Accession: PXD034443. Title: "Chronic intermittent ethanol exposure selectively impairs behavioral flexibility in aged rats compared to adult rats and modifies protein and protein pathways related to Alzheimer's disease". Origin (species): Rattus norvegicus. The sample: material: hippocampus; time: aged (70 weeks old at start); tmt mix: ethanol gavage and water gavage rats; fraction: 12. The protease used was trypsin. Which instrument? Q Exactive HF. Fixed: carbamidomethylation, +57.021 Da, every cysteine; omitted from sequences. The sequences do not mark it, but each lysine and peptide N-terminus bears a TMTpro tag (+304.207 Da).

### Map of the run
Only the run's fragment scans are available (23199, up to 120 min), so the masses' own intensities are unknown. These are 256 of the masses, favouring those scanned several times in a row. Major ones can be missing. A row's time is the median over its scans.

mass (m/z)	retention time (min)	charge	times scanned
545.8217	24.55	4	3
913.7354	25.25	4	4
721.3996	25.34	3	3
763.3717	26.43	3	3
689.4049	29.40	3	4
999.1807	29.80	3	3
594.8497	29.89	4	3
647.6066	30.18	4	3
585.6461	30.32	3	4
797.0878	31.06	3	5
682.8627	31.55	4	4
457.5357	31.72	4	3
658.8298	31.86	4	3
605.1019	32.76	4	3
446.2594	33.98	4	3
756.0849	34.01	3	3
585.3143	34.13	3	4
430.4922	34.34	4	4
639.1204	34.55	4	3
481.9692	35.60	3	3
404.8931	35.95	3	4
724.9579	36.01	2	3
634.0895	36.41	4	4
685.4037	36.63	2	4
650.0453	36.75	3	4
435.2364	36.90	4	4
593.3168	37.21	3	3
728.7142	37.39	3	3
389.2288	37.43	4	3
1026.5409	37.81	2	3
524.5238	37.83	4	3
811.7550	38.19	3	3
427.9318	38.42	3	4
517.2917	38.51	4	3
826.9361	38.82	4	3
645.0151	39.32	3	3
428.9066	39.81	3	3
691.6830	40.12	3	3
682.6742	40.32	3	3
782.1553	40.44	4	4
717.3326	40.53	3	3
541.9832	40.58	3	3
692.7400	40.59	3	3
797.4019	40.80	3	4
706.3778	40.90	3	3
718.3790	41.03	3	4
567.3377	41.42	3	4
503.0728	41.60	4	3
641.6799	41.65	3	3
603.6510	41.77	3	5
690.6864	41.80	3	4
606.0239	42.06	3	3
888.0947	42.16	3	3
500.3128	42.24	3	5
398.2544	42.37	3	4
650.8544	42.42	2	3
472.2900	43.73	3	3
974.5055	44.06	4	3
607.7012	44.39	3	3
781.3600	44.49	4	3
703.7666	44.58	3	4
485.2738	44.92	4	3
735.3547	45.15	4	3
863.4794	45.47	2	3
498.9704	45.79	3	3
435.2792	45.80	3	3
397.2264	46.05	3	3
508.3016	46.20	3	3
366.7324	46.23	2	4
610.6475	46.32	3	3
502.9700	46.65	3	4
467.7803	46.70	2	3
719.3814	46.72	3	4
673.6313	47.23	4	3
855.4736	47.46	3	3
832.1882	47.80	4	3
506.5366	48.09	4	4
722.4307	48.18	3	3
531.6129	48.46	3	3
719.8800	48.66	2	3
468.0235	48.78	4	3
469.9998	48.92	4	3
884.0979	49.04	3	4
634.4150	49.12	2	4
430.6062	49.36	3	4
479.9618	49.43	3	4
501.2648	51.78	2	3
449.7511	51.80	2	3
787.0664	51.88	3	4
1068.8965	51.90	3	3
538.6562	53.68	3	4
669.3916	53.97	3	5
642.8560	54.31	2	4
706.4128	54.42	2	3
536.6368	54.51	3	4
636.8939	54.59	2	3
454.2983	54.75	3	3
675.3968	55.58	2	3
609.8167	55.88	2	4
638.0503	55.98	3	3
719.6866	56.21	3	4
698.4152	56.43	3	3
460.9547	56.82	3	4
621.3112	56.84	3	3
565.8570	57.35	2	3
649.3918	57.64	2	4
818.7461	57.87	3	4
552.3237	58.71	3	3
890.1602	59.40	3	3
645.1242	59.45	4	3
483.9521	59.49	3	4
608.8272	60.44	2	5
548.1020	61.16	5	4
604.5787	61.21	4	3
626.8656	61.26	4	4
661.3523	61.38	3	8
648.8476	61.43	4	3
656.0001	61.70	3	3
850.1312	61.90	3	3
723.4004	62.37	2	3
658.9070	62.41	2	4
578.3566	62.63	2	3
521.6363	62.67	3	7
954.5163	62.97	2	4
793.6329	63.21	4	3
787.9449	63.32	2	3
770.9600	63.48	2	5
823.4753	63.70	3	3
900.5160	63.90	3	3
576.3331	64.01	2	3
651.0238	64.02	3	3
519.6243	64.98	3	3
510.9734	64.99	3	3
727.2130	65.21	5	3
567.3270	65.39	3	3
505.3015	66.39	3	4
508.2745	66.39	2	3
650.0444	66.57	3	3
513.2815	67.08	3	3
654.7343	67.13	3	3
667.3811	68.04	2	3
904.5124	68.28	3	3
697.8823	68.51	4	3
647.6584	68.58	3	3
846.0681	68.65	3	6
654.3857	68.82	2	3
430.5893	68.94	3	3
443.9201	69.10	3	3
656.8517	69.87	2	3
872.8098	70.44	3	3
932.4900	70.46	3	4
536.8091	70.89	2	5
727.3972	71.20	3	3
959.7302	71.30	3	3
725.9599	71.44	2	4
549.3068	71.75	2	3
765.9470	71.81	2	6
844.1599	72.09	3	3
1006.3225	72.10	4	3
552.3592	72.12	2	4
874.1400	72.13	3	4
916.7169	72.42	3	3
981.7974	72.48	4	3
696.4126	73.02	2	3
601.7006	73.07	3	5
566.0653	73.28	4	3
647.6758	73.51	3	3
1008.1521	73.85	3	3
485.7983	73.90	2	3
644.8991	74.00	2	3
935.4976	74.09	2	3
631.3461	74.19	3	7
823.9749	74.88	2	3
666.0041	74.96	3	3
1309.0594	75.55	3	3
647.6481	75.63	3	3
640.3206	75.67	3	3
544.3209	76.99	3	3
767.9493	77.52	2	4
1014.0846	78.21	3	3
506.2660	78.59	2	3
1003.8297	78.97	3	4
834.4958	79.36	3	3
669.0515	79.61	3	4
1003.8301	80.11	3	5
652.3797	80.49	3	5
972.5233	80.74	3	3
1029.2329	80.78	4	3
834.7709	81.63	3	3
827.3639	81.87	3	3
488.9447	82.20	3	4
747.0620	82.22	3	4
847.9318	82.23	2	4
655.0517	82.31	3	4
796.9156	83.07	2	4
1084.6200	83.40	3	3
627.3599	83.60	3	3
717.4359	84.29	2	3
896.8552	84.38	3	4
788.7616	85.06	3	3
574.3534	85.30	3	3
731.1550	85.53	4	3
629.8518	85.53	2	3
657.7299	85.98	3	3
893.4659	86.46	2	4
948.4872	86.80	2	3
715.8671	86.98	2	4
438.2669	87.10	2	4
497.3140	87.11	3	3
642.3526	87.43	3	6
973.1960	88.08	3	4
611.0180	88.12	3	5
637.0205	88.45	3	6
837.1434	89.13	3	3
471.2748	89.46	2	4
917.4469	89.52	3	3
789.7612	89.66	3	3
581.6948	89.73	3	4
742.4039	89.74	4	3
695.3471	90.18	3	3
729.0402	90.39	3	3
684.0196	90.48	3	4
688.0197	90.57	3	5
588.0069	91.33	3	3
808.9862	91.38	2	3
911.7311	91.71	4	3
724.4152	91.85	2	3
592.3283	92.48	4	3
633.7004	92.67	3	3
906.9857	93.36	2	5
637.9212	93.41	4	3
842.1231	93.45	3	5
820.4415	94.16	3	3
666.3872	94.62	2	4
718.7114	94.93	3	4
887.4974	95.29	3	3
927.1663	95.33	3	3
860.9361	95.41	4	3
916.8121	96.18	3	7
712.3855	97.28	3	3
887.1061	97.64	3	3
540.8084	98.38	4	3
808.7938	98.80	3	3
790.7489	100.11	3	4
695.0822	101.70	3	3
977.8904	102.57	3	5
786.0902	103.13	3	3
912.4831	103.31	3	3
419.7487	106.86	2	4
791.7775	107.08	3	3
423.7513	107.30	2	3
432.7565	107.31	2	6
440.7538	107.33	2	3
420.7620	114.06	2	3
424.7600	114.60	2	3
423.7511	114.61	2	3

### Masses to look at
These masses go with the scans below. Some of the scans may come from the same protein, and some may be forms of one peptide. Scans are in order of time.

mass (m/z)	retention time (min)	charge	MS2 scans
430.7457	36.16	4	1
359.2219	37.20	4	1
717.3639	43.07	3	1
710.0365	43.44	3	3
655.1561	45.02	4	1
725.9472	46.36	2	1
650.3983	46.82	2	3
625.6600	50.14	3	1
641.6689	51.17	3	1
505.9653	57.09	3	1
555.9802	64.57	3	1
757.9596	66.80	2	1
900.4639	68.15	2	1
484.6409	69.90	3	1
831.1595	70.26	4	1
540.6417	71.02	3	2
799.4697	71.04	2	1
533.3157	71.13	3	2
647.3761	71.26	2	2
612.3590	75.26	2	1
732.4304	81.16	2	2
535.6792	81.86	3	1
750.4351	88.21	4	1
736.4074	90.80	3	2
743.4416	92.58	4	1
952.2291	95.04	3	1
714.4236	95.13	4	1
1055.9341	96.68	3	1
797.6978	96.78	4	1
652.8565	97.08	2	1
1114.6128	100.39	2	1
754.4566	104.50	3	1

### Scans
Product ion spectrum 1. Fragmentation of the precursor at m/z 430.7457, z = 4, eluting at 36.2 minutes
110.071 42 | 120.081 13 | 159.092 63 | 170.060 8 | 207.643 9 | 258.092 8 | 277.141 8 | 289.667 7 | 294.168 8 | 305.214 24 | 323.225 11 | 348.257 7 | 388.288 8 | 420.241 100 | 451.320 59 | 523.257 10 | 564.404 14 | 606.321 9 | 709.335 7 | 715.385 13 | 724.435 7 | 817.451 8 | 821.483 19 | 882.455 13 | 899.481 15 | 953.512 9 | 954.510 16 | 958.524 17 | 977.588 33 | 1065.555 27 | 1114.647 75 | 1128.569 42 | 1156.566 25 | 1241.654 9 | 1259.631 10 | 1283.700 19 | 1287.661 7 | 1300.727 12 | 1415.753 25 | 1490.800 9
Fragment matches: y1 +K = 451.32 | y2 +L = 564.40 | y3 +C = 724.44 | y4 +P = 821.48 | y5 +R = 977.59 | y6 +H = 1114.65 | y7 +W = 1300.73 | b1 +D = 420.24 | b2 +W = 606.32 | b4 +HR = 899.48 | b6 +PC = 1156.57 | y7-NH3 = 1283.70 | b4-NH3 = 882.46 | a3 = 715.39 | a6 = 1128.57 | PC internal = 258.09 | HR internal = 294.17 | H immonium = 110.07 | W immonium = 159.09 | cleaved tag = 305.21
Peptide call: DWHRPCLK (confident, 99%)

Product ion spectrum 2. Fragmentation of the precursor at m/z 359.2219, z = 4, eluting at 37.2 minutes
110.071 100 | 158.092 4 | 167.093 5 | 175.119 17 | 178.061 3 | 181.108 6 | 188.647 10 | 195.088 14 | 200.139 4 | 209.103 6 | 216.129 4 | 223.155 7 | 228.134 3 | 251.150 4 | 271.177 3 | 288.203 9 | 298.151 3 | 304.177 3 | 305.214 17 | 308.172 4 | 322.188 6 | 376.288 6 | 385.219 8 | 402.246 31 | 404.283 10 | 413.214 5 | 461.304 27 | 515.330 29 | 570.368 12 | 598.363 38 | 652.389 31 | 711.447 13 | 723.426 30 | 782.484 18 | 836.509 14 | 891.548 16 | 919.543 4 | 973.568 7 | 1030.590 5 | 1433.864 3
Fragment matches: y1 +R = 175.12 | y2 +L = 288.20 | y3 +N = 402.25 | y4 +L = 515.33 | y5 +H = 652.39 | y6 +A = 723.43 | y7 +I = 836.51 | y8 +H = 973.57 | y9 +G = 1030.59 | b1 +V = 404.28 | b2 +G = 461.30 | b3 +H = 598.36 | b4 +I = 711.45 | b5 +A = 782.48 | b6 +H = 919.54 | y1-NH3 = 158.09 | y2-NH3 = 271.18 | y3-NH3 = 385.22 | a1 = 376.29 | a3 = 570.37 | a6 = 891.55 | precursor = 1433.86 | GH-CO internal = 167.09 | AH-CO internal = 181.11 | GH internal = 195.09 | LN-CO internal = 200.14 | AH internal = 209.10 | HI-CO internal = 223.16 | LN internal = 228.13 | HI internal = 251.15 | GHI internal = 308.17 | HIA internal = 322.19 | H immonium = 110.07 | cleaved tag = 305.21
Peptide call: VGHIAHLNLR (confident, 99%)

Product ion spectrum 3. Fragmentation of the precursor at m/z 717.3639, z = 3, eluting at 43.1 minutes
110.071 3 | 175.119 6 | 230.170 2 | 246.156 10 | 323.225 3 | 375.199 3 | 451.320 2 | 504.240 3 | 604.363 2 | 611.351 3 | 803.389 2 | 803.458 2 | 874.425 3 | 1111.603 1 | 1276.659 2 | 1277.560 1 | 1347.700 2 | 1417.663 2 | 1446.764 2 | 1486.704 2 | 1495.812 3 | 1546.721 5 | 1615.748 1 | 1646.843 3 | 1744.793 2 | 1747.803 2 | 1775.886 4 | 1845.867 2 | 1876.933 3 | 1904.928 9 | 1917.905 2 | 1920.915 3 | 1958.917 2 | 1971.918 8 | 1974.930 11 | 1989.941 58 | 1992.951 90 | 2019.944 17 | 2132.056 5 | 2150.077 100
Fragment matches: none
Peptide call: no peptide assigned

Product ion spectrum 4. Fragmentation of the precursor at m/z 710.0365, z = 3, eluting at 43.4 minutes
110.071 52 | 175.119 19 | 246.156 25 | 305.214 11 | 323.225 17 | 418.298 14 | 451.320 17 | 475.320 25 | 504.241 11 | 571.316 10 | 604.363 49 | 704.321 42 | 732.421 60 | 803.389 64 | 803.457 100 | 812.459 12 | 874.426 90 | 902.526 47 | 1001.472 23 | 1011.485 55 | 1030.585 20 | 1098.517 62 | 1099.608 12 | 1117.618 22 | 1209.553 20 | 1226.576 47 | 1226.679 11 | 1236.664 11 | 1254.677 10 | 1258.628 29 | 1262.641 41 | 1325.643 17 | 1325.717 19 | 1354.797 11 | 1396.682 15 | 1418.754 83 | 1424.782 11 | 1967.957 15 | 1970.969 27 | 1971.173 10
Fragment matches: y1 +R = 175.12 | y2 +A = 246.16 | y4 +EE = 504.24 | y6 +AE = 704.32 | y7 +V = 803.39 | y8 +A = 874.43 | y9 +H = 1011.49 | y10 +S = 1098.52 | y11 +Q = 1226.58 | y12 +V = 1325.64 | y13 +A = 1396.68 | b2 +GI = 475.32 | b3 +E = 604.36 | b4 +Q = 732.42 | b5 +A = 803.46 | b6 +V = 902.53 | b7 +Q = 1030.59 | b8 +S = 1117.62 | b9 +H = 1254.68 | b10 +A = 1325.72 | b11 +V = 1424.78 | y11-NH3 = 1209.55 | b8-H2O = 1099.61 | b9-H2O = 1236.66 | a9 = 1226.68 | H immonium = 110.07 | cleaved tag = 305.21
Peptide call: GIEQAVQSHAVAEEEAR (probable, 95%)

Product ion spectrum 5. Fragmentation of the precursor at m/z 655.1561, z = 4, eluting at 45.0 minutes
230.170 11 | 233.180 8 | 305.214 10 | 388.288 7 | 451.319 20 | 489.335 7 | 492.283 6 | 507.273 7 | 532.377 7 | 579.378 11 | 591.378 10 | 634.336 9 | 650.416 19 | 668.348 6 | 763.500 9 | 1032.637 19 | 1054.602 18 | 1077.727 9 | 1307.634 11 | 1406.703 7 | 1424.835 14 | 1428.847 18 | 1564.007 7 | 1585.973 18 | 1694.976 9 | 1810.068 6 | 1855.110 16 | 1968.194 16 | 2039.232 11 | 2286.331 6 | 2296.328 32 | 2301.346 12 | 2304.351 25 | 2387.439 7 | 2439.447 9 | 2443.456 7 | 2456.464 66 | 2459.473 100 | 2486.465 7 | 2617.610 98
Fragment matches: y1 +K = 451.32 | y2 +Q = 579.38 | y3 +A = 650.42 | y4 +L = 763.50 | y7 +PTA = 1032.64 | y9 +VK = 1564.01 | b2 +SD = 507.27 | b4 +KD = 1054.60 | b6 +VK = 1585.97 | b9 +PTA = 1855.11 | b10 +L = 1968.19 | b11 +A = 2039.23 | precursor = 2617.61 | cleaved tag = 305.21
Peptide call: SDKDVKPTALAQK (confident, 99%)

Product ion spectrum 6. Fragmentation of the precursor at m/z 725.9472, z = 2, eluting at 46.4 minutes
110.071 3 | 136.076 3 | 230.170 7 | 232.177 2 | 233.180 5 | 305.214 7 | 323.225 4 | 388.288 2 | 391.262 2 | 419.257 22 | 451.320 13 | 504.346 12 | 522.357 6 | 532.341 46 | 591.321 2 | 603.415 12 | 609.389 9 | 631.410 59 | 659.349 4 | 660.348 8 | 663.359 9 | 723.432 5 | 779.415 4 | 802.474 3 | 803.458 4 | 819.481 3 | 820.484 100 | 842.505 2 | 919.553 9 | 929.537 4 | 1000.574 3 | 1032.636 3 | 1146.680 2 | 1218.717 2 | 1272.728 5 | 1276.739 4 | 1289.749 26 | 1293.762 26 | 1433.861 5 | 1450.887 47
Fragment matches: y1 +K = 451.32 | y2 +A = 522.36 | y3 +S = 609.39 | y4 +N = 723.43 | y5 +P = 820.48 | y6 +V = 919.55 | y7 +L = 1032.64 | b1 +N = 419.26 | b2 +L = 532.34 | b3 +V = 631.41 | b5 +PN = 842.51 | b6 +S = 929.54 | b7 +A = 1000.57 | y5-H2O = 802.47 | y5-NH3 = 803.46 | a1 = 391.26 | a2 = 504.35 | a3 = 603.42 | precursor = 1450.89 | cleaved tag = 305.21
Peptide call: NLVPNSAK (confident, 99%)

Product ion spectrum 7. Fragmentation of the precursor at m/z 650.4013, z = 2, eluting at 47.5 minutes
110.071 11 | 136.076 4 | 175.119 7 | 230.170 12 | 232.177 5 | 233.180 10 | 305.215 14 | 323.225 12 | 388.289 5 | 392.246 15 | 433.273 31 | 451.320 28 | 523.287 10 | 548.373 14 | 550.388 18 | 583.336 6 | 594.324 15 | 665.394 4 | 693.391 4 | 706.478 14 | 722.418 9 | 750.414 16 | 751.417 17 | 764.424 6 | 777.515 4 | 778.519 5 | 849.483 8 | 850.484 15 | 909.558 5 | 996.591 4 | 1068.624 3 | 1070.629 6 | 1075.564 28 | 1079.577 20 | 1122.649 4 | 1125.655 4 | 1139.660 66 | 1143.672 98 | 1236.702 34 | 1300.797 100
Fragment matches: y1 +K = 451.32 | y2 +V = 550.39 | y4 +GV = 706.48 | y5 +A = 777.52 | b1 +S = 392.25 | b2 +M = 523.29 | b3 +A = 594.32 | b5 +GV = 750.41 | b6 +V = 849.48 | a5 = 722.42 | cleaved tag = 305.22
Peptide call: SMAGVVK (confident, 99%)

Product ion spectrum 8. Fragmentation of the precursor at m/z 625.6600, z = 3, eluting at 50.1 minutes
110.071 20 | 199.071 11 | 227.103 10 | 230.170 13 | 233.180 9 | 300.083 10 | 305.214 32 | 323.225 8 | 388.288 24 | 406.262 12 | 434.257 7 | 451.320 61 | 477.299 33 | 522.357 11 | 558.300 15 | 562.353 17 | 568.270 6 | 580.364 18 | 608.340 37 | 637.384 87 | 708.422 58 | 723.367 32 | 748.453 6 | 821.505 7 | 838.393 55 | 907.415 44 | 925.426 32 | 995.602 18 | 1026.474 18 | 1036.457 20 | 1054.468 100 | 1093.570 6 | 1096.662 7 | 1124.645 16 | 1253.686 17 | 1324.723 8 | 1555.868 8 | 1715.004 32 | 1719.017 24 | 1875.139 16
Fragment matches: y1 +K = 451.32 | y2 +E = 580.36 | y3 +G = 637.38 | y4 +A = 708.42 | y5 +I = 821.51 | b1 +T = 406.26 | b2 +A = 477.30 | b3 +M = 608.34 | b4 +D = 723.37 | b5 +N(deam) = 838.39 | b6 +S = 925.43 | b7 +E = 1054.47 | y2-H2O = 562.35 | b6-H2O = 907.42 | b7-H2O = 1036.46 | a7 = 1026.47 | cleaved tag = 305.21
Peptide call: TAMDN(deam)SEIAGEK (confident, 99%)

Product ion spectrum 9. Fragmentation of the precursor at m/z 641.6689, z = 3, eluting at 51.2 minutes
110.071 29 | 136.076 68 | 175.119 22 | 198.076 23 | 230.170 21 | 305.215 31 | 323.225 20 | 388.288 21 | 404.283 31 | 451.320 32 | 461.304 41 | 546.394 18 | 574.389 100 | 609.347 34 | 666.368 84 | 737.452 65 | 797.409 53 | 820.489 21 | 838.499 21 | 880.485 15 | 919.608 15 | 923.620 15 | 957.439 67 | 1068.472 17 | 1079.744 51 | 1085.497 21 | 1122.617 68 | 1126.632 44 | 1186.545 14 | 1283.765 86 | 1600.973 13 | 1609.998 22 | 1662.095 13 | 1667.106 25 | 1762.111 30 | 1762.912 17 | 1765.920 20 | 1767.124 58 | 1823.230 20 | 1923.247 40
Fragment matches: y1 +R = 175.12 | y5 = 609.35 | y6 +G = 666.37 | y7 +M = 797.41 | y8 +C = 957.44 | y9 +Q = 1085.50 | y10 +T = 1186.55 | b1 +V = 404.28 | b2 +G = 461.30 | b3 +L = 574.39 | b4 +Y = 737.45 | b5 +T = 838.50 | y9-NH3 = 1068.47 | b5-H2O = 820.49 | a3 = 546.39 | H immonium = 110.07 | Y immonium = 136.08 | cleaved tag = 305.22
Peptide call: VGLYTQCMGPSHLR (confident, 99%)

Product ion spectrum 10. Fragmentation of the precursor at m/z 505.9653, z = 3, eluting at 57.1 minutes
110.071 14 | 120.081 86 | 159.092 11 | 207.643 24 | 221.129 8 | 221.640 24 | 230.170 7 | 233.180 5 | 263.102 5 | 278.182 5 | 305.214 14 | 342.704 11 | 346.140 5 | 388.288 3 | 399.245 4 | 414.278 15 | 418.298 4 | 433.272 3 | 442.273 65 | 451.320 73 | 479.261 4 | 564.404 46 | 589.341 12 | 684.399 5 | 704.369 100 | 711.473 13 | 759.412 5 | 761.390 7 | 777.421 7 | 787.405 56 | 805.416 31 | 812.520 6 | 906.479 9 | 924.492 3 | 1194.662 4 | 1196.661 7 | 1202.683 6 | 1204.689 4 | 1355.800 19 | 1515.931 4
Fragment matches: y1 +K = 451.32 | y2 +L = 564.40 | y3 +F = 711.47 | y4 +T = 812.52 | b1 +H = 442.27 | b1(2+) = 221.64 | b2 +F = 589.34 | b3 +D = 704.37 | b4 +T = 805.42 | b4-H2O = 787.41 | a1 = 414.28 | a4 = 777.42 | FD internal = 263.10 | H immonium = 110.07 | F immonium = 120.08 | cleaved tag = 305.21
Peptide call: HFDTFLK (confident, 99%)

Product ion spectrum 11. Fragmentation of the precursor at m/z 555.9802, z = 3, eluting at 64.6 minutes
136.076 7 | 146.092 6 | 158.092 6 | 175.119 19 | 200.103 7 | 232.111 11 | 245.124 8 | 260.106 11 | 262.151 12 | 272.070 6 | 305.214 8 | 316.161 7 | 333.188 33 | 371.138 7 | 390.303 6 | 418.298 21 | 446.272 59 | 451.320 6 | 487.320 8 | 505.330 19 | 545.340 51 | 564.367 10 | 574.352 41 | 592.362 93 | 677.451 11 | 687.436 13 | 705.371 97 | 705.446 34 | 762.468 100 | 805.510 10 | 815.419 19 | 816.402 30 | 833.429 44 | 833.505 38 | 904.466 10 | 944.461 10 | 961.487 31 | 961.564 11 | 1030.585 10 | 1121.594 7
Fragment matches: y1 +R = 175.12 | y2 +S = 262.15 | y3 +A = 333.19 | y4 +I = 446.27 | y5 +V = 545.34 | y6 +C = 705.37 | y7 +Q = 833.43 | y8 +A = 904.47 | y9 +G = 961.49 | b1 +L = 418.30 | b2 +S = 505.33 | b3 +S = 592.36 | b4 +L = 705.45 | b5 +G = 762.47 | b6 +A = 833.51 | b7 +Q = 961.56 | b8 +C = 1121.59 | y1-NH3 = 158.09 | y2-NH3 = 245.12 | y3-NH3 = 316.16 | y7-H2O = 815.42 | y7-NH3 = 816.40 | y9-NH3 = 944.46 | b2-H2O = 487.32 | b3-H2O = 574.35 | b4-H2O = 687.44 | a1 = 390.30 | a3 = 564.37 | a4 = 677.45 | a6 = 805.51 | AQ internal = 200.10 | CV-CO internal = 232.11 | CV internal = 260.11 | cleaved tag = 305.21
Peptide call: LSSLGAQCVIASR (confident, 99%)

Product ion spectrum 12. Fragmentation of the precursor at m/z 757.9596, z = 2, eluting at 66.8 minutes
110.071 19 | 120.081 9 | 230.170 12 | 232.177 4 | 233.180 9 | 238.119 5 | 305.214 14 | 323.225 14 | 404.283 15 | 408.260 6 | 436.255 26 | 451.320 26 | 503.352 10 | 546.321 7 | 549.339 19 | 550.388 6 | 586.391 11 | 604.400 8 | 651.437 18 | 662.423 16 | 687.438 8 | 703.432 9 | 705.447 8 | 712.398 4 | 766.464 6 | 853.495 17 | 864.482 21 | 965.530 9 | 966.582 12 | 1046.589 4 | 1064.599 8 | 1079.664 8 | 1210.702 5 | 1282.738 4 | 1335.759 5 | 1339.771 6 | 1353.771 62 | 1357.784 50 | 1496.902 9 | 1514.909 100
Fragment matches: y1 +K = 451.32 | y2 +V = 550.39 | y3 +T = 651.44 | y4 +D = 766.46 | y5 +S = 853.50 | y6 +L = 966.58 | y7 +I = 1079.66 | b1 +M = 436.26 | b2 +I = 549.34 | b3 +L = 662.42 | b5 +SD = 864.48 | b6 +T = 965.53 | b7 +V = 1064.60 | b7-H2O = 1046.59 | a1 = 408.26 | precursor = 1514.91 | cleaved tag = 305.21
Peptide call: MILSDTVK (confident, 99%)

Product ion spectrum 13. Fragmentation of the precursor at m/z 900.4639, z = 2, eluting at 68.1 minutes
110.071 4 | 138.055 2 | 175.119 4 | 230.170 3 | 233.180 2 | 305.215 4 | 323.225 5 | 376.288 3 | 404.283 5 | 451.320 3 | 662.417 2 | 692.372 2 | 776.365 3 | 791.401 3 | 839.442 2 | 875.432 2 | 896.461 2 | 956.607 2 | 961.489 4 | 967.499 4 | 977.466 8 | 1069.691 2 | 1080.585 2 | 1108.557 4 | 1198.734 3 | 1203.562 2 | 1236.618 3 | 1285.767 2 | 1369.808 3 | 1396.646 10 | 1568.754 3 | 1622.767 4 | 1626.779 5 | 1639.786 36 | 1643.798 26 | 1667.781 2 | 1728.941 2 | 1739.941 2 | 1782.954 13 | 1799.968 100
Fragment matches: y1 +R = 175.12 | y9 = 961.49 | y10 +F = 1108.56 | y11 +Q = 1236.62 | y12 +C = 1396.65 | b1 +V = 404.28 | b3 +CQ = 692.37 | b4 +F = 839.44 | b5 +G = 896.46 | b6 +A = 967.50 | b7 +L = 1080.59 | a1 = 376.29 | cleaved tag = 305.22
Peptide call: VCQFGALCSLQGR (confident, 99%)

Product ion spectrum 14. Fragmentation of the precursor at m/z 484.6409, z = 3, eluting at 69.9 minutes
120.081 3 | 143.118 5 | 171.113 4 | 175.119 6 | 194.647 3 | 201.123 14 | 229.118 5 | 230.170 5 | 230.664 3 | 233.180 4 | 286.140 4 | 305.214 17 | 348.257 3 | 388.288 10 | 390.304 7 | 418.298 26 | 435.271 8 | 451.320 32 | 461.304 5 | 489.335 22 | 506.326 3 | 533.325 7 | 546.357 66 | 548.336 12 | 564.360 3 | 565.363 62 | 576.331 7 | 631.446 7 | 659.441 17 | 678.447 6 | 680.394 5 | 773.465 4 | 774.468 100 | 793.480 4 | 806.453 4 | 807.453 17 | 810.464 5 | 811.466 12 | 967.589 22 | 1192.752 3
Fragment matches: y1 +K = 451.32 | y2 +N = 565.36 | y3 +I = 678.45 | y4 +D = 793.48 | b1 +L = 418.30 | b2 +A = 489.34 | b3 +G = 546.36 | b4 +L = 659.44 | b5 +D = 774.47 | y2-NH3 = 548.34 | a1 = 390.30 | a4 = 631.45 | GL-CO internal = 143.12 | GL internal = 171.11 | LD-CO internal = 201.12 | LD internal = 229.12 | GLD internal = 286.14 | cleaved tag = 305.21
Peptide call: LAGLDINK (confident, 99%)

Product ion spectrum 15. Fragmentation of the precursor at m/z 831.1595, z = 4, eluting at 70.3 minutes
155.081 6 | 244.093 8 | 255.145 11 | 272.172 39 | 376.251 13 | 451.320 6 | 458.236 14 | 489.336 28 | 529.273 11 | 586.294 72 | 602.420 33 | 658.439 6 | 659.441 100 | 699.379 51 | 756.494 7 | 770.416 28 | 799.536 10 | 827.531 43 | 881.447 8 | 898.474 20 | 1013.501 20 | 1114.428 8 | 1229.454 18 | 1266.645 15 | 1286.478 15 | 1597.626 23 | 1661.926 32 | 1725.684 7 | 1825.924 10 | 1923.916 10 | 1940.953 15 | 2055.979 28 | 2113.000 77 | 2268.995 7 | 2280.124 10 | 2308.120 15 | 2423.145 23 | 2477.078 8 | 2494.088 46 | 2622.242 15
Fragment matches: y2 +PR = 272.17 | y4 +GE = 458.24 | y5 +A = 529.27 | y6 +G = 586.29 | y7 +L = 699.38 | y8 +A = 770.42 | y9 +Q = 898.47 | y10 +D = 1013.50 | y13 +GPV = 1266.65 | y19 = 1923.92 | y22 +DDD = 2269.00 | b1 +A = 376.25 | b2 +L = 489.34 | b3 +L = 602.42 | b4 +G = 659.44 | b5 +P = 756.49 | b6 +A = 827.53 | b15 = 1825.92 | b16 +D = 1940.95 | b17 +D = 2055.98 | b18 +G = 2113.00 | y2-NH3 = 255.15 | y9-NH3 = 881.45 | y24-H2O = 2477.08 | a6 = 799.54 | GP internal = 155.08 | DQ internal = 244.09
Peptide call: ALLGPAPEDDDERAADDGPVDQALGAGEPR (confident, 99%)

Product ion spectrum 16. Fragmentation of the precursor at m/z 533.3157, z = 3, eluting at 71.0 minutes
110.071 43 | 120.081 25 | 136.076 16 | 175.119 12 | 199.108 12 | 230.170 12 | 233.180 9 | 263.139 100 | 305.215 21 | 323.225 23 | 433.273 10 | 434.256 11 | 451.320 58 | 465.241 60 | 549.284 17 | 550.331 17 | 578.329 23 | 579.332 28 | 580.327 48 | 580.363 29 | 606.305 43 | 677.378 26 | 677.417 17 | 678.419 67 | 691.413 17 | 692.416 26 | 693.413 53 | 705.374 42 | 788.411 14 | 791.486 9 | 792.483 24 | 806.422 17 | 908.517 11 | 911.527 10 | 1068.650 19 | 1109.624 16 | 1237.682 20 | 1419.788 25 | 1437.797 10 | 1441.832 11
Fragment matches: y1 +K = 451.32 | y2 +E = 580.36 | y3 +P = 677.42 | b1 +C = 465.24 | b2 +I = 578.33 | b3 +I = 691.41 | a2 = 550.33 | cleaved tag = 305.22
Peptide call: CIIVMPEK (confident, 99%)

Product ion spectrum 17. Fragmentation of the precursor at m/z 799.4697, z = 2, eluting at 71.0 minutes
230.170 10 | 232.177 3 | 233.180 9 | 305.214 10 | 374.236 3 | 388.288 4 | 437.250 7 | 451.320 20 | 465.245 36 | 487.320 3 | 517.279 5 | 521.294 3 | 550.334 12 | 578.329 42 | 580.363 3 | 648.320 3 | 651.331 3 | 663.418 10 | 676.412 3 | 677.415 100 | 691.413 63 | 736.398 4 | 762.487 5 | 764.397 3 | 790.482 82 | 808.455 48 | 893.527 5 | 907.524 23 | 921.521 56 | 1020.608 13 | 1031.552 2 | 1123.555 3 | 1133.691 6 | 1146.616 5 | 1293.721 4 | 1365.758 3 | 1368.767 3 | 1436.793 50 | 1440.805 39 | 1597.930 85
The same neutral mass as scan 16, in a different charge state and at about the same time. Recurring here: that scan's b1, b2, b3, y1, y2 and y3.
Fragment matches: y1 +K = 451.32 | y2 +E = 580.36 | y3 +P = 677.42 | y4 +M = 808.46 | y5 +V = 907.52 | y6 +I = 1020.61 | y7 +I = 1133.69 | b1 +C = 465.25 | b2 +I = 578.33 | b3 +I = 691.41 | b4 +V = 790.48 | b5 +M = 921.52 | a1 = 437.25 | a2 = 550.33 | a3 = 663.42 | a4 = 762.49 | a5 = 893.53 | precursor = 1597.93 | cleaved tag = 305.21
Peptide call: CIIVMPEK (confident, 99%)

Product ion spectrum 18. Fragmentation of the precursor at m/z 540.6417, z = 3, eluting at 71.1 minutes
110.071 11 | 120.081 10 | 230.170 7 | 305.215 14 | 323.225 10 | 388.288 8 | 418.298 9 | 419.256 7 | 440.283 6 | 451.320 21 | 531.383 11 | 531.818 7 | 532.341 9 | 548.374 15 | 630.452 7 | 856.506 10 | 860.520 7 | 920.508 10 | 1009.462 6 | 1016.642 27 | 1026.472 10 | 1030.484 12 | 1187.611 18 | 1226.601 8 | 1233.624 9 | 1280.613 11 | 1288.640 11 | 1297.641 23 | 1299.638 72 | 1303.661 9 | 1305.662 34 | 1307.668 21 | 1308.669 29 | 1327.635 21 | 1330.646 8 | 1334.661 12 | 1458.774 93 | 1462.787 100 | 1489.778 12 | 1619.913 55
Fragment matches: none
Peptide call: no peptide assigned

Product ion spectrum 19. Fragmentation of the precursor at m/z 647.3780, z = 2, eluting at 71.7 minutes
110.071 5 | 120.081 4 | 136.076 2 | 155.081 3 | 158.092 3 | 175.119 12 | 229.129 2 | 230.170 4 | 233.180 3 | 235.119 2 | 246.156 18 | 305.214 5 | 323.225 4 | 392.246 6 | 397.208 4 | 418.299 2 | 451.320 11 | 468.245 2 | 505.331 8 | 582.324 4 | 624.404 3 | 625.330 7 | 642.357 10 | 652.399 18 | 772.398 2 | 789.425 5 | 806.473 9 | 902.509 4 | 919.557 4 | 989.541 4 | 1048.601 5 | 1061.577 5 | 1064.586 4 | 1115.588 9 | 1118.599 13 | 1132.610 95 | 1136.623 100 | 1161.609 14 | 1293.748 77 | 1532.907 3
Fragment matches: y1 +R = 175.12 | y2 +A = 246.16 | y6 = 642.36 | y7 +F = 789.43 | y8 +L = 902.51 | b1 +S = 392.25 | b2 +L = 505.33 | b3 +F = 652.40 | b5 +PG = 806.47 | b6 +L = 919.56 | b7 +E = 1048.60 | y1-NH3 = 158.09 | y2-NH3 = 229.13 | y6-NH3 = 625.33 | y7-NH3 = 772.40 | a3 = 624.40 | precursor = 1293.75 | PGLE internal = 397.21 | PGLEA internal = 468.25 | F immonium = 120.08 | cleaved tag = 305.21
Peptide call: SLFPGLEAR (confident, 99%)

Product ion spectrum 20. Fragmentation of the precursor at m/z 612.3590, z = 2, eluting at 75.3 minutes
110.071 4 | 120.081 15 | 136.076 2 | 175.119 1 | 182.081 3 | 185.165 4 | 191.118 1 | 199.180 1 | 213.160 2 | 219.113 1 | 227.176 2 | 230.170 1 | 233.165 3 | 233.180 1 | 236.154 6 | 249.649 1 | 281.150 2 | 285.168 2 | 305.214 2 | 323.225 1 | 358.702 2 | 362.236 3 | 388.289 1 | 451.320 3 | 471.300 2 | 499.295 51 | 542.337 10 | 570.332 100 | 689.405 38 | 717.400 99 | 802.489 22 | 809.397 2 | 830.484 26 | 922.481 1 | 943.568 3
Fragment matches: y1 +Y = 182.08 | y2 +V = 281.15 | b1 +G = 362.24 | b2 +H = 499.30 | b3 +A = 570.33 | b4 +F = 717.40 | b5 +I = 830.48 | b6 +L = 943.57 | a2 = 471.30 | a3 = 542.34 | a4 = 689.41 | a5 = 802.49 | LV-CO internal = 185.17 | AF-CO internal = 191.12 | IL-CO internal = 199.18 | LV internal = 213.16 | AF internal = 219.11 | IL internal = 227.18 | H immonium = 110.07 | F immonium = 120.08 | Y immonium = 136.08 | cleaved tag = 305.21
Peptide call: GHAFILVY (confident, 99%)

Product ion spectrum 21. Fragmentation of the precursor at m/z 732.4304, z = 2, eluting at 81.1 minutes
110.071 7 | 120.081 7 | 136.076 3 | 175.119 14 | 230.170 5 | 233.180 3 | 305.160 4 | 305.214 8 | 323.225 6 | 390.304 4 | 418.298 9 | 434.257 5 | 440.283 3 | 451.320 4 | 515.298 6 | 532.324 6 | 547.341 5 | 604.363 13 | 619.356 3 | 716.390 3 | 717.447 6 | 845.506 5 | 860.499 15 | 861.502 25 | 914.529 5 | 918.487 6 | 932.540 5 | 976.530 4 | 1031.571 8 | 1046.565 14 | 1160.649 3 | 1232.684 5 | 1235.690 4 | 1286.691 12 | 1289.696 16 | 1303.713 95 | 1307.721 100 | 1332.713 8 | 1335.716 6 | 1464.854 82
Fragment matches: y1 +R = 175.12 | y4 +PLF = 532.32 | y5 +S = 619.36 | y7 +LQ = 860.50 | y9 +AD = 1046.57 | b1 +I = 418.30 | b3 +AD = 604.36 | b4 +L = 717.45 | b5 +Q = 845.51 | b6 +S = 932.54 | y2-NH3 = 305.16 | y4-NH3 = 515.30 | b6-H2O = 914.53 | a1 = 390.30 | F immonium = 120.08 | cleaved tag = 305.21
Peptide call: IADLQSPLFR (confident, 99%)

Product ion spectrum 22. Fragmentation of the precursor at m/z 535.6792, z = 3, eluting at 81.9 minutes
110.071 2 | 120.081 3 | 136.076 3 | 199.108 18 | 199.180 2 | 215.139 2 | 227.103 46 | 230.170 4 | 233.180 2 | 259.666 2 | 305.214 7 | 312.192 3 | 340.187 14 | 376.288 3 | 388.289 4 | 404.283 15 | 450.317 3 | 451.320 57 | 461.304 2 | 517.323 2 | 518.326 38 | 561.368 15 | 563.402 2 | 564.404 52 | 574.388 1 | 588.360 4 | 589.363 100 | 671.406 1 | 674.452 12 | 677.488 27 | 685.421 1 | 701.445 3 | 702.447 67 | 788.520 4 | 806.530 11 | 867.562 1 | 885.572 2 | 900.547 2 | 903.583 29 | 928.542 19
Fragment matches: y1 +K = 451.32 | y2 +L = 564.40 | y3 +I = 677.49 | y4 +E = 806.53 | y5 +P = 903.58 | b1 +V = 404.28 | b2 +N = 518.33 | b3 +A = 589.36 | b4 +L = 702.45 | b6 +PE = 928.54 | y4-H2O = 788.52 | y5-H2O = 885.57 | b4-NH3 = 685.42 | a1 = 376.29 | a3 = 561.37 | a4 = 674.45 | a6 = 900.55 | PE-CO internal = 199.11 | PE internal = 227.10 | LPE internal = 340.19 | cleaved tag = 305.21
Peptide call: VNALPEILK (confident, 99%)

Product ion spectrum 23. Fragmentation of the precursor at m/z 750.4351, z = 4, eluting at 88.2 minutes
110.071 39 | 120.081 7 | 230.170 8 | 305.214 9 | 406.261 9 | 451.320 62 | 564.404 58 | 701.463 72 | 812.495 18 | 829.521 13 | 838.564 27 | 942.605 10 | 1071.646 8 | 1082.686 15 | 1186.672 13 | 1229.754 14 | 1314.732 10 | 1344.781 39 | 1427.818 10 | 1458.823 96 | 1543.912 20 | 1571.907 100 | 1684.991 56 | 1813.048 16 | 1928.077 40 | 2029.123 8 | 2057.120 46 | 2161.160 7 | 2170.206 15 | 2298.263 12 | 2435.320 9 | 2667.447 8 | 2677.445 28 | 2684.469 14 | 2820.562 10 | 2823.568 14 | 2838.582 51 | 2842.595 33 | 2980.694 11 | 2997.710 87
Fragment matches: y1 +K = 451.32 | y2 +L = 564.40 | y3 +H = 701.46 | y4 +Q = 829.52 | y5 +L = 942.61 | y6 +E = 1071.65 | y7 +D = 1186.67 | y8 +Q = 1314.73 | y9 +L = 1427.82 | y15 = 2161.16 | b1 +T = 406.26 | b2 +K = 838.56 | b4 +PF = 1082.69 | b5 +F = 1229.75 | b6 +D = 1344.78 | b7 +N = 1458.82 | b8 +L = 1571.91 | b9 +L = 1684.99 | b10 +Q = 1813.05 | b11 +D = 1928.08 | b12 +E = 2057.12 | b13 +L = 2170.21 | b14 +Q = 2298.26 | b15 +H = 2435.32 | y4-NH3 = 812.50 | a8 = 1543.91 | a12 = 2029.12 | H immonium = 110.07 | F immonium = 120.08 | cleaved tag = 305.21
Peptide call: TKPFFDNLLQDELQHLK (confident, 99%)

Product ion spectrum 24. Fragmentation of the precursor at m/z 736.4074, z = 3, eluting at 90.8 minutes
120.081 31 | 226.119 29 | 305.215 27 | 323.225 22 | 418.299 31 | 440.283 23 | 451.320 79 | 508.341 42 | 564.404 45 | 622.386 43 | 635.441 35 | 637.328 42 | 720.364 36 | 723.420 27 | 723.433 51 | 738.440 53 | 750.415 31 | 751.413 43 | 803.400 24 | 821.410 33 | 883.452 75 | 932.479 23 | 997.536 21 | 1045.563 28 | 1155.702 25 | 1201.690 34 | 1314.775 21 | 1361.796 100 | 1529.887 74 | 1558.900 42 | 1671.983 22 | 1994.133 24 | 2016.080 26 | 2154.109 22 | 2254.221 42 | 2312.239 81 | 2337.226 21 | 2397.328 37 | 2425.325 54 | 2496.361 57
Fragment matches: y1 +K = 451.32 | y2 +G = 508.34 | y3 +N = 622.39 | y4 +T = 723.43 | b4 = 637.33 | b5 +I = 750.42 | cleaved tag = 305.22
Peptide call: GAM(ox)GIMLVYDITNGK (probable, 90%)

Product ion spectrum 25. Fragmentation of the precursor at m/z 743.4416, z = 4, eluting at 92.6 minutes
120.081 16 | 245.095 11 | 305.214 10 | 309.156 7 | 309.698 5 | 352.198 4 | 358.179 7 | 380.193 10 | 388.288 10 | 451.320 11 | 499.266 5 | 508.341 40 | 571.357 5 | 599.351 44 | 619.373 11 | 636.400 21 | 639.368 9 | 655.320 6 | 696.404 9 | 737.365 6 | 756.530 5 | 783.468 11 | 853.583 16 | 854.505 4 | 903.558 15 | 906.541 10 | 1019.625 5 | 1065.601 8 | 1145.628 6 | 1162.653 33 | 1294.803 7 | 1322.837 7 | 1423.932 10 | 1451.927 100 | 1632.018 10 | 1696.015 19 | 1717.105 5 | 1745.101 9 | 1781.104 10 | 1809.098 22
Fragment matches: y1 +K = 451.32 | y2 +G = 508.34 | y3 +Q = 636.40 | y4 +F = 783.47 | y5 +A = 854.51 | y7 +PN = 1065.60 | y8 +P = 1162.65 | b2 +FF = 599.35 | b3 +P = 696.40 | b5 +PI = 906.54 | b6 +L = 1019.63 | b7 +K = 1451.93 | b9 +PM(ox) = 1696.02 | b10 +L = 1809.10 | y3-NH3 = 619.37 | y8-NH3 = 1145.63 | b9-CH4SO = 1632.02 | b10-CH4SO = 1745.10 | a2 = 571.36 | a7 = 1423.93 | a10 = 1781.10 | PM(ox) internal = 245.10 | PPN internal = 309.16 | PM(ox)L internal = 358.18 | PPNA internal = 380.19 | PPNAFQ internal = 655.32 | PILK internal = 756.53 | PPILK internal = 853.58 | F immonium = 120.08 | cleaved tag = 305.21
Peptide call: FFPPILKPM(ox)LPPNAFQGK (confident, 99%)

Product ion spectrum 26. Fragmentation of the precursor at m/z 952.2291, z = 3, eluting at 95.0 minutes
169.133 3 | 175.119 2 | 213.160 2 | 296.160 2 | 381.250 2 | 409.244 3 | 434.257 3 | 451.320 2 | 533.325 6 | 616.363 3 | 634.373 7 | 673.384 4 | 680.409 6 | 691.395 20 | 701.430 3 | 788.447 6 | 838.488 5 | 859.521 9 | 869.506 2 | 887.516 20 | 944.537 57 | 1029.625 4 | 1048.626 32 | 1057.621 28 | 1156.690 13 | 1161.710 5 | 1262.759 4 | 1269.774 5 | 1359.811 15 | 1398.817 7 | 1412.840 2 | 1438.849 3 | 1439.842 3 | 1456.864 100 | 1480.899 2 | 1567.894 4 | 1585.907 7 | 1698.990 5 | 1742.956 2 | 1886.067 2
Fragment matches: y1 +R = 175.12 | y6 = 701.43 | y7 +H = 838.49 | y9 +PL = 1048.63 | y10 +L = 1161.71 | y11 +T = 1262.76 | y12 +P = 1359.81 | y12(2+) = 680.41 | y13 +P = 1456.86 | y14 +E = 1585.91 | y15 +L = 1698.99 | b1 +E = 434.26 | b2 +V = 533.33 | b3 +T = 634.37 | b4 +G = 691.40 | b5 +P = 788.45 | b6 +V = 887.52 | b7 +G = 944.54 | b8 +L = 1057.62 | b9 +V = 1156.69 | b10 +L = 1269.77 | b11 +E = 1398.82 | y13-H2O = 1438.85 | y13-NH3 = 1439.84 | y14-H2O = 1567.89 | b3-H2O = 616.36 | b4-H2O = 673.38 | b6-H2O = 869.51 | a6 = 859.52 | a8 = 1029.63 | LV internal = 213.16 | PPT internal = 296.16 | PPTL internal = 409.24
Peptide call: EVTGPVGLVLEPPTLPLHQALTLR (confident, 99%)

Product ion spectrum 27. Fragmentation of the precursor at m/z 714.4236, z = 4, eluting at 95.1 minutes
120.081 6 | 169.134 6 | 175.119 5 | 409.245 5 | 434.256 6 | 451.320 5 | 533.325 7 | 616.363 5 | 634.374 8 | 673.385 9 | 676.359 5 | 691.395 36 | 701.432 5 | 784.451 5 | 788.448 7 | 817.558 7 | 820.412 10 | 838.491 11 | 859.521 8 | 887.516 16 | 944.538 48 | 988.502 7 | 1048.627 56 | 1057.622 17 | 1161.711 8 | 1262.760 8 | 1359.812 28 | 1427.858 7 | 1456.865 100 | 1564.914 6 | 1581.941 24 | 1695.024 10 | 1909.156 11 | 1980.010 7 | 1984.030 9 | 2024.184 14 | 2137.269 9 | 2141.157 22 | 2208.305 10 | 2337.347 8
Same neutral mass as scan 26, at another charge and at about the same time. Shared peaks include that scan's y1, y6, y7, y9, y10, y11, y12 and y13.
Fragment matches: y1 +R = 175.12 | y6 = 701.43 | y7 +H = 838.49 | y9 +PL = 1048.63 | y10 +L = 1161.71 | y11 +T = 1262.76 | y12 +P = 1359.81 | y13 +P = 1456.87 | b1 +E = 434.26 | b2 +V = 533.33 | b3 +T = 634.37 | b4 +G = 691.40 | b5 +P = 788.45 | b6 +V = 887.52 | b7 +G = 944.54 | b8 +L = 1057.62 | y14-H2O(2+) = 784.45 | b3-H2O = 616.36 | b4-H2O = 673.39 | a6 = 859.52 | PPTL internal = 409.25
Peptide call: EVTGPVGLVLEPPTLPLHQALTLR (confident, 99%)

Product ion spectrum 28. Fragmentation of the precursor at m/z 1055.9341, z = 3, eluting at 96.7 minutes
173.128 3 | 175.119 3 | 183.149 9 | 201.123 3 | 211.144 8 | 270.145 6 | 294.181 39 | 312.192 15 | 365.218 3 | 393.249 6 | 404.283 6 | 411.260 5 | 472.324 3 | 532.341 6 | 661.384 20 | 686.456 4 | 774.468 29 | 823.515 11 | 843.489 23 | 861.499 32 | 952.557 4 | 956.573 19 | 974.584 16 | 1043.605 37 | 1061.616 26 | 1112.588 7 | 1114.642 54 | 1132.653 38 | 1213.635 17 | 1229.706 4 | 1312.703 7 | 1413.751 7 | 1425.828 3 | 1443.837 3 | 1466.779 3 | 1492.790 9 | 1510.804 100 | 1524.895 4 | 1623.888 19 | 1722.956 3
Fragment matches: y1 +R = 175.12 | y4 +AIL = 472.32 | y6 +TI = 686.46 | y7 +H = 823.52 | y8 +E = 952.56 | y9 +C = 1112.59 | y10 +T = 1213.64 | y11 +V = 1312.70 | y12 +T = 1413.75 | y13 +P = 1510.80 | y14 +L = 1623.89 | y15 +V = 1722.96 | b1 +V = 404.28 | b2 +Q = 532.34 | b3 +E = 661.38 | b4 +L = 774.47 | b5 +S = 861.50 | b6 +L = 974.58 | b7 +S = 1061.62 | b8 +A = 1132.65 | b9 +P = 1229.71 | b11 +LT = 1443.84 | y13-H2O = 1492.79 | b5-H2O = 843.49 | b6-H2O = 956.57 | b7-H2O = 1043.61 | b8-H2O = 1114.64 | b11-H2O = 1425.83 | b12-H2O = 1524.90 | LS-CO internal = 173.13 | PL-CO internal = 183.15 | LS internal = 201.12 | PL internal = 211.14 | PLT-H2O internal = 294.18 | PLT internal = 312.19 | PLTV internal = 411.26
Peptide call: VQELSLSAPLTVLPTVTCEHTIAILR (confident, 99%)

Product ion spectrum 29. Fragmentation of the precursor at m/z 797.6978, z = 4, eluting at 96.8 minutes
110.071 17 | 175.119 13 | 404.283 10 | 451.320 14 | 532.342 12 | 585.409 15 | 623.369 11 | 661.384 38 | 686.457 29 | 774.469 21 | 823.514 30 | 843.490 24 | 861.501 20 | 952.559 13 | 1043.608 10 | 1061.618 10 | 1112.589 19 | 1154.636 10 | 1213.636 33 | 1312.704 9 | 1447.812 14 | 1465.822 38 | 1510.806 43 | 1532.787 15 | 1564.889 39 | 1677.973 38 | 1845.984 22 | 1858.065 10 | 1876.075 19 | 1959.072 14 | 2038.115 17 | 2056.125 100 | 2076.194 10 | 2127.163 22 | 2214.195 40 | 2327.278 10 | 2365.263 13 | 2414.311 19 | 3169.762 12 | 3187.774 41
Fragment matches: none
Peptide call: no confident match

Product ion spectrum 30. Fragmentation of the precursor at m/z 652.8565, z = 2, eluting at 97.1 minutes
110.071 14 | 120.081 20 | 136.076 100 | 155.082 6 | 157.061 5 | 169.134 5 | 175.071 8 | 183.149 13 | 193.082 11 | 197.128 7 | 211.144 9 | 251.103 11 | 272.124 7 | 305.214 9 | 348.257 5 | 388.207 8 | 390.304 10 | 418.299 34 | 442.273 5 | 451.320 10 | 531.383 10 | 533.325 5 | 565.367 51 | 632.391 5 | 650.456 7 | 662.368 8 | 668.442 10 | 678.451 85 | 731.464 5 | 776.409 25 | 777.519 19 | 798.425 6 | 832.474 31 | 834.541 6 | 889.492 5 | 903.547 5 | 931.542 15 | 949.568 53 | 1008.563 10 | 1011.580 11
Fragment matches: y2 +SS = 193.08 | b1 +I = 418.30 | b2 +F = 565.37 | b3 +L = 678.45 | b4 +V = 777.52 | b5 +G = 834.54 | b6 +D = 949.57 | y2-H2O = 175.07 | a1 = 390.30 | a3 = 650.46 | YS internal = 251.10 | VGD internal = 272.12 | F immonium = 120.08 | Y immonium = 136.08 | cleaved tag = 305.21
Peptide call: IFLVGDYSS (confident, 99%)

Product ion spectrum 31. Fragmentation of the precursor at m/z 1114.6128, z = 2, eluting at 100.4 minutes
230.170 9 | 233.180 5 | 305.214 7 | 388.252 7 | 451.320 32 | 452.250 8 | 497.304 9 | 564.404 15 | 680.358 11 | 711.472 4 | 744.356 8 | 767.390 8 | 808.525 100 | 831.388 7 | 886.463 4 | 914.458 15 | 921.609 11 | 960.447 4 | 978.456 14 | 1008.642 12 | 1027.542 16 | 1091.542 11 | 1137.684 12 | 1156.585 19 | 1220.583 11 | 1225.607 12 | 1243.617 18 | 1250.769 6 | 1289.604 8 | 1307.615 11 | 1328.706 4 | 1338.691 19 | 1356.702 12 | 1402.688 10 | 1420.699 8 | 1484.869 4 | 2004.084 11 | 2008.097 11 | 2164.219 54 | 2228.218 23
Fragment matches: y1 +K = 451.32 | y2 +L = 564.40 | y3 +F = 711.47 | y4 +P = 808.53 | y5 +L = 921.61 | y6 +S = 1008.64 | y7 +E = 1137.68 | y8 +I = 1250.77 | y10 +SF = 1484.87 | b1 +M(ox) = 452.25 | b3 +YE = 744.36 | b4 +S = 831.39 | b5 +F = 978.46 | b6 +I = 1091.54 | b7 +E = 1220.58 | b8 +S = 1307.62 | b9 +L = 1420.70 | b3-CH4SO = 680.36 | b4-CH4SO = 767.39 | b5-CH4SO = 914.46 | b5-H2O = 960.45 | b6-CH4SO = 1027.54 | b7-CH4SO = 1156.59 | b8-CH4SO = 1243.62 | b8-H2O = 1289.60 | b9-CH4SO = 1356.70 | b9-H2O = 1402.69 | precursor = 2228.22 | cleaved tag = 305.21
Peptide call: M(ox)YESFIESLPFLK (confident, 99%)

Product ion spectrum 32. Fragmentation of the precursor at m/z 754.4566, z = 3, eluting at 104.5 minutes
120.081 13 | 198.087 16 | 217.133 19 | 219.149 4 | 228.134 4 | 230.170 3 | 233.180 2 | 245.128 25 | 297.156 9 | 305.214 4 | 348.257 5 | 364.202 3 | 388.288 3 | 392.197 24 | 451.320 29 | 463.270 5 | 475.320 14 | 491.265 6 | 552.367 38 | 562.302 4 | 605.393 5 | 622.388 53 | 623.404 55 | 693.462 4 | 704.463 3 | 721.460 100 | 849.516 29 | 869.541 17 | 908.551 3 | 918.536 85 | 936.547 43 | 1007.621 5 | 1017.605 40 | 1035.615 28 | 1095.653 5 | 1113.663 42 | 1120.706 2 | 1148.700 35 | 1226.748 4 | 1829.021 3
Fragment matches: y1 +K = 451.32 | y2 +T = 552.37 | y3 +A = 623.40 | y5 +FV = 869.54 | y7 +PF = 1113.66 | y8 +L = 1226.75 | b2 +GI = 475.32 | b3 +F = 622.39 | b4 +V = 721.46 | b5 +Q = 849.52 | b6 +S = 936.55 | b7 +V = 1035.62 | b8 +L = 1148.70 | y3-H2O = 605.39 | y4-H2O = 704.46 | y7-H2O = 1095.65 | b6-H2O = 918.54 | b7-H2O = 1017.61 | a4 = 693.46 | a6 = 908.55 | a7 = 1007.62 | a8 = 1120.71 | PF-CO internal = 217.13 | VQ internal = 228.13 | PF internal = 245.13 | PFF internal = 392.20 | PFFV internal = 491.27 | PFFVA internal = 562.30 | F immonium = 120.08 | cleaved tag = 305.21
Peptide call: GIFVQSVLPFFVATK (confident, 99%)

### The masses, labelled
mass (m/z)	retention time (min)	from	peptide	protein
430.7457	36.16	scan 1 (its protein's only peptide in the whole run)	DWHRPCLK	Crip1 (rests on one peptide)
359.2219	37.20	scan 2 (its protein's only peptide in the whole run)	VGHIAHLNLR	Trmt5 (rests on one peptide)
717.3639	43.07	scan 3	unassigned	-
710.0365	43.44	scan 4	GIEQAVQSHAVAEEEAR	Immt
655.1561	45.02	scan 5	SDKDVKPTALAQK	Sacs
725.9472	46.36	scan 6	NLVPNSAK	Clasp2
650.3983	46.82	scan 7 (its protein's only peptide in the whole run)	SMAGVVK	Chmp1b (rests on one peptide)
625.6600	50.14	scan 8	TAMDN(deam)SEIAGEK	Immt
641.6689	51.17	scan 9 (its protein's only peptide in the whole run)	VGLYTQCMGPSHLR	Slit2 (rests on one peptide)
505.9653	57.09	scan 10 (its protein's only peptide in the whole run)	HFDTFLK	Tpmt (rests on one peptide)
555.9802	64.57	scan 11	LSSLGAQCVIASR	Decr1
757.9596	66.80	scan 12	MILSDTVK	Dock7
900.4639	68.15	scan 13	VCQFGALCSLQGR	Sacs
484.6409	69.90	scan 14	LAGLDINK	Pkia
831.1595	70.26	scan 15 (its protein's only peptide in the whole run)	ALLGPAPEDDDERAADDGPVDQALGAGEPR	Kifbp (rests on one peptide)
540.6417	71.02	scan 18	unassigned	-
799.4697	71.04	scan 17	CIIVMPEK	Cbs
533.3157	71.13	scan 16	CIIVMPEK	Cbs
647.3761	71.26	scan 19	SLFPGLEAR	Sacs
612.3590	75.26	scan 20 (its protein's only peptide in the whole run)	GHAFILVY	Diras2 (rests on one peptide)
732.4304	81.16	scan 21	IADLQSPLFR	Sacs
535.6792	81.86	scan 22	VNALPEILK	Sacs
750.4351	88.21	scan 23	TKPFFDNLLQDELQHLK	Sacs
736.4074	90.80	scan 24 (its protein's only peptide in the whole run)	GAM(ox)GIMLVYDITNGK	Rab10 (rests on one peptide)
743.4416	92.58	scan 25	FFPPILKPM(ox)LPPNAFQGK	Decr1
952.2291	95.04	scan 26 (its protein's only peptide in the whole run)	EVTGPVGLVLEPPTLPLHQALTLR	Pik3r2 (rests on one peptide)
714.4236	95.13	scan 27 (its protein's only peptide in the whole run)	EVTGPVGLVLEPPTLPLHQALTLR	Pik3r2 (rests on one peptide)
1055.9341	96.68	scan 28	VQELSLSAPLTVLPTVTCEHTIAILR	Cbs
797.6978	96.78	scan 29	unassigned	-
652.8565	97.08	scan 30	IFLVGDYSS	Syp
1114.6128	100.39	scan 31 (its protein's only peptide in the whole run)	M(ox)YESFIESLPFLK	Prkar2b (rests on one peptide)
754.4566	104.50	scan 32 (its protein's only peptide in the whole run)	GIFVQSVLPFFVATK	Hsd17b12 (rests on one peptide)

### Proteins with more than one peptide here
- Scans 4 and 8: 2 peptides of MICOS complex subunit MIC60 (Immt, A0A8I6A9C1). These scans cover residues 242-253 and 549-565 of its 793 residues.
- Scans 5, 13, 19, 21, 22 and 23: 6 peptides of Sacsin (Sacs, D4A1D3). These scans cover residues 700-708, 1784-1793, 3033-3049, 3999-4011, 4311-4319 and 4507-4519 of its 4590 residues.
- Scans 11 and 25: 2 peptides of 2,4-dienoyl-CoA reductase [(3E)-enoyl-CoA-producing], mitochondrial (Decr1, Q64591). These scans cover residues 43-60 and 79-91 of its 335 residues.
- Scans 16, 17 and 28: 2 peptides of Cystathionine beta-synthase (Cbs, P32232). These scans cover residues 162-169 and 410-435 of its 561 residues.